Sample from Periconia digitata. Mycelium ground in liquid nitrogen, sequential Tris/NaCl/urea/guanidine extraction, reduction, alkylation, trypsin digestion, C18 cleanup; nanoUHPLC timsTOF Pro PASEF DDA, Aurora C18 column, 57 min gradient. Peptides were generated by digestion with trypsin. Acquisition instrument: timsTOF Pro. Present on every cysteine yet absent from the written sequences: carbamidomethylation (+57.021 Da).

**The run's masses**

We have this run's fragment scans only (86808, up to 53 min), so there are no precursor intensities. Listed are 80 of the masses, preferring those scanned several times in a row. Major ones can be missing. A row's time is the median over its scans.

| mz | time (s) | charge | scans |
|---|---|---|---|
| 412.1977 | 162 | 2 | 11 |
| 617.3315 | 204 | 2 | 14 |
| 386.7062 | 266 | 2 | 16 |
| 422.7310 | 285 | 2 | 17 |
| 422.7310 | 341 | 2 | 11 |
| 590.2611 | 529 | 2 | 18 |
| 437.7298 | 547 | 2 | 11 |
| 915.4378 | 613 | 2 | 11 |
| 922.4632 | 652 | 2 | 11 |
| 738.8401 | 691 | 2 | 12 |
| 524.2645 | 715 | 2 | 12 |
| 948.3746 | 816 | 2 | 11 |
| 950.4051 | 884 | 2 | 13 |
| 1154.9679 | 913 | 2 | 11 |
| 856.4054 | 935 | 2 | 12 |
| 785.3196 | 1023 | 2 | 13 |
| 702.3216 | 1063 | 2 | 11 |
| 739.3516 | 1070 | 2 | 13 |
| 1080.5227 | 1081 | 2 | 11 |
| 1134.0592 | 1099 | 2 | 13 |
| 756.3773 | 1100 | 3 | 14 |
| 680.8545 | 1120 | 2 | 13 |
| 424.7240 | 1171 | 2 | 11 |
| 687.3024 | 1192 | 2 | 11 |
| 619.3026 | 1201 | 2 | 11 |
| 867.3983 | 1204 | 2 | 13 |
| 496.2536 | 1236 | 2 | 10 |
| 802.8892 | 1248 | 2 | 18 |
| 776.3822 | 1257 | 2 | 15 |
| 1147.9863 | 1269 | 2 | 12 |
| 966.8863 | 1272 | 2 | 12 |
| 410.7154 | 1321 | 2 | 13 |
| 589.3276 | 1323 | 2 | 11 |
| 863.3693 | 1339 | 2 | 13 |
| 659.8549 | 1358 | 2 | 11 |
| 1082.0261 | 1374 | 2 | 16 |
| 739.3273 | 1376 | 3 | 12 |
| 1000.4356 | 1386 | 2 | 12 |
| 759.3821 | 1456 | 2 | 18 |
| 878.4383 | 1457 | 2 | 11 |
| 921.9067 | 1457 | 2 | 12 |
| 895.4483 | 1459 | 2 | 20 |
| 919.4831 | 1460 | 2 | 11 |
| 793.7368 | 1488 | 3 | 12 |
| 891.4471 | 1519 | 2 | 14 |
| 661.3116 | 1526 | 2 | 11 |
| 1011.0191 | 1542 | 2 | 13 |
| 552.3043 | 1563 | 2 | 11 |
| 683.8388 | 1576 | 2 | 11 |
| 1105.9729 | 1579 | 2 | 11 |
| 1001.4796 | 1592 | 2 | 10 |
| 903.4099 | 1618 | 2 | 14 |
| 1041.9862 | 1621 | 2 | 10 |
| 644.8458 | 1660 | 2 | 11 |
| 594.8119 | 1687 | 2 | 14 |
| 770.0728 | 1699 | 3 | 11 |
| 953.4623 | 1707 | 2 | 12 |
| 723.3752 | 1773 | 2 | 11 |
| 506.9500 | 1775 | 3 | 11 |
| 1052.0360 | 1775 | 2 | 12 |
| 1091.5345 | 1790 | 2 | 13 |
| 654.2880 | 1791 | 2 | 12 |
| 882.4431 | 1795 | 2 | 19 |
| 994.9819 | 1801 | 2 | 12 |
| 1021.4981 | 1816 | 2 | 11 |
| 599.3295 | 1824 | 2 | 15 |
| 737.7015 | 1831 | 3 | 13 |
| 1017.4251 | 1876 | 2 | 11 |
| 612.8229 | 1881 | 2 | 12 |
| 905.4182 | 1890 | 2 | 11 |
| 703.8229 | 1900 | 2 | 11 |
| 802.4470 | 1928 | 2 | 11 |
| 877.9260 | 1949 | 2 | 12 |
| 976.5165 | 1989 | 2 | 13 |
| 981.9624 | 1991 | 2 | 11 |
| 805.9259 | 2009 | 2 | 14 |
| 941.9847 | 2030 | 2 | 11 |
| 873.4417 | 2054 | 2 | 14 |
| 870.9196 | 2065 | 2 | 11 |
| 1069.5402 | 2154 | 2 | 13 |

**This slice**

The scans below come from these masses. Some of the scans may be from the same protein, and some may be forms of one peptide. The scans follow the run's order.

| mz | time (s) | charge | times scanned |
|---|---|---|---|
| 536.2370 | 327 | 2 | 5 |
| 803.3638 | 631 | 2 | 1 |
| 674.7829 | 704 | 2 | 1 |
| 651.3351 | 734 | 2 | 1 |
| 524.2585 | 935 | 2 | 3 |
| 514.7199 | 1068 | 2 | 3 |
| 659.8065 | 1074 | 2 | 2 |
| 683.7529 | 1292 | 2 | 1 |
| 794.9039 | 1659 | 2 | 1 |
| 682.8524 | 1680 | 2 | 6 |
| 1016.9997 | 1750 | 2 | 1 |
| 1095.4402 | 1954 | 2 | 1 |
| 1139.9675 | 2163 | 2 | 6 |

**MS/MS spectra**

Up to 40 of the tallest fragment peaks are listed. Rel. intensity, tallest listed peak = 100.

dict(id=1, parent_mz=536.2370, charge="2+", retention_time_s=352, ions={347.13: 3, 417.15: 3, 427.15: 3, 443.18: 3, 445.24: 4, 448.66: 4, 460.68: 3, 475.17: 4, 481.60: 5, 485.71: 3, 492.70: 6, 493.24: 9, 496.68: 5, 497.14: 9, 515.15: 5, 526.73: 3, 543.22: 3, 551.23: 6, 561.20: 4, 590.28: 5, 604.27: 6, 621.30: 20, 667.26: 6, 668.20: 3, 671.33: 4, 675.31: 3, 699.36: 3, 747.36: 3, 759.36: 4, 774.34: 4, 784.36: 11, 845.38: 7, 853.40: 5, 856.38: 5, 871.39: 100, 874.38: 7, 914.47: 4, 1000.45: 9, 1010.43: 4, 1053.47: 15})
First choice: AESYQSMQK 0.99
Fragment ions: y4 (493.24) | y5 (621.30) | y6 (784.36) | y7 (871.39) | y8 (1000.45) | y5-NH3 (604.27) | y7-H2O (853.40)

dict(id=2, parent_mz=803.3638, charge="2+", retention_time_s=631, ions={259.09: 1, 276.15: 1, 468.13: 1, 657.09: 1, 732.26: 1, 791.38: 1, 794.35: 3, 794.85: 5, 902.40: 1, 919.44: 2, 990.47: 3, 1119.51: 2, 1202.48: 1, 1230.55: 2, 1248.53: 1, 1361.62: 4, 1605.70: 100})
First choice: EDLEEAQEEEKEK 0.90
Fragment ions: y2 (276.15) | y6 (791.38) | y7 (919.44) | y8 (990.47) | y9 (1119.51) | y10 (1248.53) | y11 (1361.62) | b10 (1202.48) | y7-NH3 (902.40) | y10-H2O (1230.55) | p-H2O^2+ (794.35) | p-NH3^2+ (794.85) | p (1605.70)

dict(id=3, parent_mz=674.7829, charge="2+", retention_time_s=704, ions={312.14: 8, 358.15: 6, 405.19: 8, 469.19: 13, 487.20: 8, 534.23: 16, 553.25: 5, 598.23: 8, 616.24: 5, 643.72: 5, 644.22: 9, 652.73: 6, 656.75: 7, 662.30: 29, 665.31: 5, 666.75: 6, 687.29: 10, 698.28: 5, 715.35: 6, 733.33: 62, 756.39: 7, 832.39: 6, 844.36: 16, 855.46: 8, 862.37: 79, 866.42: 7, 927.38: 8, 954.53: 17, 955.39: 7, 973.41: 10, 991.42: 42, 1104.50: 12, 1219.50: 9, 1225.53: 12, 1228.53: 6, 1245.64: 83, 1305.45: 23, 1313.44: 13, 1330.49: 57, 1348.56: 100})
First choice: EDLEEAQEEEK 0.99
Fragment ions: y3 (405.19) | y4 (534.23) | y5 (662.30) | y6 (733.33) | y7 (862.37) | y8 (991.42) | y9 (1104.50) | b3 (358.15) | b4 (487.20) | b5 (616.24) | b6 (687.29) | y7-H2O (844.36) | y8-H2O (973.41) | b4-H2O (469.19) | b5-H2O (598.23) | p (1348.56)

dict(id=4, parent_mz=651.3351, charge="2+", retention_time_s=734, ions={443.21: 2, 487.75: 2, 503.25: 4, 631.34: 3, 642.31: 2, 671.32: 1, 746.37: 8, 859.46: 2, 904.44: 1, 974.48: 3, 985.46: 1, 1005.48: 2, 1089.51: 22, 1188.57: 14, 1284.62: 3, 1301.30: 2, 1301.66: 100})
First choice: IVDDLDKGEAAR 0.99
Fragment ions: y5 (503.25) | y6 (631.34) | y7 (746.37) | y8 (859.46) | y9 (974.48) | y9^2+ (487.75) | y10 (1089.51) | y11 (1188.57) | b4 (443.21) | b6 (671.32) | b9 (985.46) | p (1301.66)

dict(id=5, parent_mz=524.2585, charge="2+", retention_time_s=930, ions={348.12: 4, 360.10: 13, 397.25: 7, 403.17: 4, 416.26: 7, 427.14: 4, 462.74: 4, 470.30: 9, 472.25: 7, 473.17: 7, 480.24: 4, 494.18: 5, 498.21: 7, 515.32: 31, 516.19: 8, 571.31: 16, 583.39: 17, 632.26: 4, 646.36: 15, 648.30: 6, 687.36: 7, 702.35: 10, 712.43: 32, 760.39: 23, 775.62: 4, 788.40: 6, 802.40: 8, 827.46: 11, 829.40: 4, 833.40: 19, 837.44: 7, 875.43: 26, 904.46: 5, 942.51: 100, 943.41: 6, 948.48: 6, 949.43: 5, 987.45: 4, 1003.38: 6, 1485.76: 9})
First choice: ATDNMVLAGR 0.85
Fragment ions: y4 (416.26) | y5 (515.32) | y6 (646.36) | y8 (875.43) | b6 (632.26)

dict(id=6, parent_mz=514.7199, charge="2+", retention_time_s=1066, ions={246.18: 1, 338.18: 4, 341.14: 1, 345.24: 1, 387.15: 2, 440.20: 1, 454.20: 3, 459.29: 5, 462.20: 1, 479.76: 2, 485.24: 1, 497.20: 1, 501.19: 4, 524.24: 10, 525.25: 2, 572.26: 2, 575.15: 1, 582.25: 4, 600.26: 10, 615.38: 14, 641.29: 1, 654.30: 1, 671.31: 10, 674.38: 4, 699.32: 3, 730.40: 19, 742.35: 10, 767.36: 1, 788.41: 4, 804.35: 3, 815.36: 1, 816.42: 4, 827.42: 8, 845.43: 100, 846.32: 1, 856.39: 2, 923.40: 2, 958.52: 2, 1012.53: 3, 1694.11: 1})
First choice: DGNAFADYR 0.90
Fragment ions: y2 (338.18) | y4 (524.24) | y5 (671.31) | y6 (742.35) | y7 (856.39)
Likely co-fragmented peptide: AIDDGVNVVK, charge 2, m/z 515.28; its peaks: y4 (459.29) | y6 (615.38) | y7 (730.40) | y8 (845.43)

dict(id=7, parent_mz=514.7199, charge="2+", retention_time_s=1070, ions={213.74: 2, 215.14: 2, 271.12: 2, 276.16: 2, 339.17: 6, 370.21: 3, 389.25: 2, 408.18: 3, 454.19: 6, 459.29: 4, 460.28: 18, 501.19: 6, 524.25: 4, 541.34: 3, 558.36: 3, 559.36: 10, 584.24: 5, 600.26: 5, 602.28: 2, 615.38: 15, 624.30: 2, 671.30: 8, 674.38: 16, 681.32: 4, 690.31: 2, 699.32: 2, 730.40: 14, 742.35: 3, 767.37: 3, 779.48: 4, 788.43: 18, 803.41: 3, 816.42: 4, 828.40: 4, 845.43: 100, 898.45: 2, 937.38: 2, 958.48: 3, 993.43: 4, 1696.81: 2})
Same precursor as scan 6 and at about the same time. Shared peaks include scan 6's y4, y5 and y6.
First choice: DGNAFADYR 0.90
Fragment ions: y4 (524.25) | y5 (671.30) | y6 (742.35)

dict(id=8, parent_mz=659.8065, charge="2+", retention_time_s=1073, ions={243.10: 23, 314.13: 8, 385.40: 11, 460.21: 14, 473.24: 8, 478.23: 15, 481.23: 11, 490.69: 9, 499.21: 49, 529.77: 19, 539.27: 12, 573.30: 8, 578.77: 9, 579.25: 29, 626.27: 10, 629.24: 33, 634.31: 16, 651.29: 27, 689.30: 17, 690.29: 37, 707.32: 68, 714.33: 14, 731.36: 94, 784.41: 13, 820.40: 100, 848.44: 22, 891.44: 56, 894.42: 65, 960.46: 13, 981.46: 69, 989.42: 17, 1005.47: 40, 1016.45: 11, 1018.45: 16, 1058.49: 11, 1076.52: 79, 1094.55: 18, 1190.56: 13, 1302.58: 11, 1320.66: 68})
First choice: [+42.0106]-AEANAIQETDSK 0.99
Fragment ions: y5 (579.25) | y6 (707.32) | y7 (820.40) | y8 (891.44) | y9 (1005.47) | y10 (1076.52) | b2 (243.10) | b3 (314.13) | b5 (499.21) | y6-H2O (689.30) | y6-NH3 (690.29) | y10-H2O (1058.49) | p-NH3^2+ (651.29)

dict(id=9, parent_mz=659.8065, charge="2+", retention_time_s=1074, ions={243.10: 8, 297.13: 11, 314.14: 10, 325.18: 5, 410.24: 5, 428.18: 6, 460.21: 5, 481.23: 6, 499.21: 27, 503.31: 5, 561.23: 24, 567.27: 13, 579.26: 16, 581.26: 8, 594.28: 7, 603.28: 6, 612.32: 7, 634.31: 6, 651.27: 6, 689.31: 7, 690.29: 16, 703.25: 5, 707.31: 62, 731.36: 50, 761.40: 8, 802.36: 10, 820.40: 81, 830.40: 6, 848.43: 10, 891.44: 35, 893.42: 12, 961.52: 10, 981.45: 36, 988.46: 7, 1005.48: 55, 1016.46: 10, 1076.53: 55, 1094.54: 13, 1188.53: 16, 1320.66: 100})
The same precursor as scan 8 and at about the same time. Recurring here: scan 8's b3, b5, y5, y6, y7, y8, y9 and y10.
First choice: [+42.0106]-AEANAIQETDSK 0.99
Fragment ions: y5 (579.26) | y6 (707.31) | y7 (820.40) | y8 (891.44) | y9 (1005.48) | y10 (1076.53) | y11^2+ (603.28) | b2 (243.10) | b3 (314.14) | b4 (428.18) | b5 (499.21) | y6-H2O (689.31) | y6-NH3 (690.29) | y9-NH3 (988.46) | y11-NH3 (1188.53) | b6-H2O (594.28)

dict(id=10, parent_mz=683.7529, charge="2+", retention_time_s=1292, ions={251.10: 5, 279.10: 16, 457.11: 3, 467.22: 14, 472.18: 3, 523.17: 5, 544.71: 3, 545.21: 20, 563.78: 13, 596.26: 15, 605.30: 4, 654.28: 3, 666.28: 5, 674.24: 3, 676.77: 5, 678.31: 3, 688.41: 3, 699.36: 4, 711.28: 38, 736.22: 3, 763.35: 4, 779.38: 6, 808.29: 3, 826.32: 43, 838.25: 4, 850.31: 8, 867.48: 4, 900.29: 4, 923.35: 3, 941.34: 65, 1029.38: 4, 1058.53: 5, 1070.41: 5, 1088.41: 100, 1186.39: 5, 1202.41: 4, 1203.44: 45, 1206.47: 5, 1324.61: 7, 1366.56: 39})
First choice: YDFDDDEYER 0.99
Fragment ions: y3 (467.22) | y4 (596.26) | y5 (711.28) | y6 (826.32) | y7 (941.34) | y8 (1088.41) | y8^2+ (544.71) | y9 (1203.44) | b2 (279.10) | b7 (900.29) | y6-H2O (808.29) | y8-H2O (1070.41) | y9-NH3 (1186.39) | b4-H2O (523.17)

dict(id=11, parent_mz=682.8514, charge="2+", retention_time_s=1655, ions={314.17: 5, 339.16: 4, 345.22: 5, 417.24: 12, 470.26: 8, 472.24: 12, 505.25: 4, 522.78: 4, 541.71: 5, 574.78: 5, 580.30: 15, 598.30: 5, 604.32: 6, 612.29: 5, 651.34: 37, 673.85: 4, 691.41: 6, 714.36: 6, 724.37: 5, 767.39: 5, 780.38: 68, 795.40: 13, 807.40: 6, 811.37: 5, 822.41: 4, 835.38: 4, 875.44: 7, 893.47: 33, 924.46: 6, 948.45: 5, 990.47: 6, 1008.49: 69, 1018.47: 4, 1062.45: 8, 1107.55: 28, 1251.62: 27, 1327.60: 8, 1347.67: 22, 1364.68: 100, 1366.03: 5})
First choice: LGSVDLEAYAAQK 0.99
Fragment ions: y4 (417.24) | y5 (580.30) | y6 (651.34) | y7 (780.38) | y8 (893.47) | y9 (1008.49) | y10 (1107.55) | y12 (1251.62) | b5 (472.24) | b7 (714.36) | b9 (948.45) | y8-H2O (875.44) | y9-H2O (990.47) | b8-H2O (767.39) | p-H2O^2+ (673.85) | internal-LEA (314.17)

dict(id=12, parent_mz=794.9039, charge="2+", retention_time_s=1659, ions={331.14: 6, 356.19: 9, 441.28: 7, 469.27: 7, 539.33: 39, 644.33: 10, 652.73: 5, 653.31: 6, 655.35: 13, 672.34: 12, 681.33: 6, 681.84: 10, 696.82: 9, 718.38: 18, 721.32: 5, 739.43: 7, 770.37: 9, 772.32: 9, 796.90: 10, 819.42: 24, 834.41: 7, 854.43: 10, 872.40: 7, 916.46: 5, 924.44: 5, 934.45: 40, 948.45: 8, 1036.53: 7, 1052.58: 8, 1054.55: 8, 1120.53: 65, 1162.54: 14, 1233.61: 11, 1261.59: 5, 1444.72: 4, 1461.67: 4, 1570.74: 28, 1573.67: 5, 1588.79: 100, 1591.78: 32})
First choice: GAVQIWDTSTNAAVR 0.90
Fragment ions: y7 (718.38) | y8 (819.42) | y9 (934.45) | y10 (1120.53) | y11 (1233.61) | y12^2+ (681.33) | b4 (356.19) | b5 (469.27) | b6 (655.35) | b7 (770.37) | y12-H2O^2+ (672.34) | a5 (441.28) | p (1588.79)

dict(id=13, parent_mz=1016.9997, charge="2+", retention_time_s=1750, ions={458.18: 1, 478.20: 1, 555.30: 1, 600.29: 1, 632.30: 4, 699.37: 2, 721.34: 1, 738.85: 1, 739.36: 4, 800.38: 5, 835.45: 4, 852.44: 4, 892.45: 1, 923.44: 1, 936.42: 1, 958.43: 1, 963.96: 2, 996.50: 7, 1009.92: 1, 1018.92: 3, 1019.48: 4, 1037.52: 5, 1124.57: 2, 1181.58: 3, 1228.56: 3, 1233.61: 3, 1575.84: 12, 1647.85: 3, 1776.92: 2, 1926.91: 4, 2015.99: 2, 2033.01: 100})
First choice: EQEAPALLGQPVPAPESGSR 0.90
Fragment ions: y6 (632.30) | y8 (800.38) | y10 (996.50) | y11 (1124.57) | y12 (1181.58) | y16 (1575.84) | b4 (458.18) | b7 (739.36) | b8 (852.44) | b10 (1037.52) | b7-H2O (721.34) | b9-NH3 (892.45) | p (2033.01)

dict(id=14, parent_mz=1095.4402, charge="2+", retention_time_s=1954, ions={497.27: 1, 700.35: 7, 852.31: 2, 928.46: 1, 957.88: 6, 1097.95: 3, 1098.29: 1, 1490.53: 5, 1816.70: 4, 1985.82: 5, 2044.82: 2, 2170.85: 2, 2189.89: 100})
First choice: GEDGAKDDEDDDDIPDLVAGE 0.60
Fragment ions: y7 (700.35) | y9 (928.46) | b14 (1490.53) | b18^2+ (957.88) | b19 (1985.82) | p (2189.89)

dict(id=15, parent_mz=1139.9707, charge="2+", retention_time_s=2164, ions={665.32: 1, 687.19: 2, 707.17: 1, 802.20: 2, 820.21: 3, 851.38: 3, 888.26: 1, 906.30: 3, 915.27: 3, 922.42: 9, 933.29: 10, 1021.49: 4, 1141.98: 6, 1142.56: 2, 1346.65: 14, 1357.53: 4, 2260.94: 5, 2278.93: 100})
First choice: DDEDDDDIPDLVAGENFEQK 0.90
Fragment ions: y5 (665.32) | y7 (851.38) | y8 (922.42) | y9 (1021.49) | y12 (1346.65) | b7 (820.21) | b8 (933.29) | b7-H2O (802.20) | b8-H2O (915.27) | p (2278.93)

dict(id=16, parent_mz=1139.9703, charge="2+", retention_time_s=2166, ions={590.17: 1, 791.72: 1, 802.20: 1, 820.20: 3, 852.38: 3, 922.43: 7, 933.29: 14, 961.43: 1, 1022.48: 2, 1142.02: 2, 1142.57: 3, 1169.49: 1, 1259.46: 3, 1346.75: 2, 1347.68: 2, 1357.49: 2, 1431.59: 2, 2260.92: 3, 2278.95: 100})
The same precursor as scan 15 and at about the same time. Recurring here: scan 15's b7, b8 and y8.
First choice: DDEDDDDIPDLVAGENFEQK 0.60
Fragment ions: y8 (922.43) | b5 (590.17) | b7 (820.20) | b8 (933.29) | b7-H2O (802.20) | p (2278.95)

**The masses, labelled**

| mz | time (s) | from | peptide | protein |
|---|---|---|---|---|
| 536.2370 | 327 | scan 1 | AESYQSMQK | Nascent polypeptide-associated complex subunit beta (A0A9W4UM73) |
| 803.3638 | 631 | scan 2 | EDLEEAQEEEKEK | Uncharacterized protein (A0A9W4XKU0) |
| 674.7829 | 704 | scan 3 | EDLEEAQEEEK | Uncharacterized protein (A0A9W4XKU0) |
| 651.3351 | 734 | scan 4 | IVDDLDKGEAAR | Pre-mRNA-splicing factor SYF2 (A0A9W4XD63) |
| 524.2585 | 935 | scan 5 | ATDNMVLAGR | Uncharacterized protein (A0A9W4XKU0) |
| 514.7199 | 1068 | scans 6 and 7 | DGNAFADYR | Pre-mRNA-splicing factor SYF2 (A0A9W4XD63) |
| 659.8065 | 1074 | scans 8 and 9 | [+42.0106]-AEANAIQETDSK | Pre-mRNA-splicing factor SYF2 (A0A9W4XD63) |
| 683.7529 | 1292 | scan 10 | YDFDDDEYER | Uncharacterized protein (A0A9W4XKU0) |
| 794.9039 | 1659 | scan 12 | GAVQIWDTSTNAAVR | Uncharacterized protein (A0A9W4XKU0) |
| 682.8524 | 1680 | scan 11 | LGSVDLEAYAAQK | Pre-mRNA-splicing factor SYF2 (A0A9W4XD63) |
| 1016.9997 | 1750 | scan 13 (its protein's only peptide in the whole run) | EQEAPALLGQPVPAPESGSR | FHA domain-containing protein (A0A9W4UWM8) (rests on one peptide) |
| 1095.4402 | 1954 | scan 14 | GEDGAKDDEDDDDIPDLVAGE (uncertain) | Nascent polypeptide-associated complex subunit beta (A0A9W4UM73), if the peptide is right |
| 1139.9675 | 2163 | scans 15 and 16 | DDEDDDDIPDLVAGENFEQK | Nascent polypeptide-associated complex subunit beta (A0A9W4UM73) |

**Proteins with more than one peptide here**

- Scans 1 and 15: 2 peptides of Nascent polypeptide-associated complex subunit beta (PDIGIT_LOCUS12400, A0A9W4UM73). These scans cover residues 144-152 and 161-180 of its 184 residues. Scans 14 and 16 may belong here too.
- Scans 2, 3, 5, 10 and 12: 5 peptides of Uncharacterized protein (PDIGIT_LOCUS1783, A0A9W4XKU0). These scans cover residues 22-31, 45-57, 142-151 and 471-485 of its 539 residues.
- Scans 4, 6, 7, 8, 9 and 11: 4 peptides of Pre-mRNA-splicing factor SYF2 (PDIGIT_LOCUS519, A0A9W4XD63). These scans cover residues 2-13, 131-139, 153-165 and 219-230 of its 282 residues.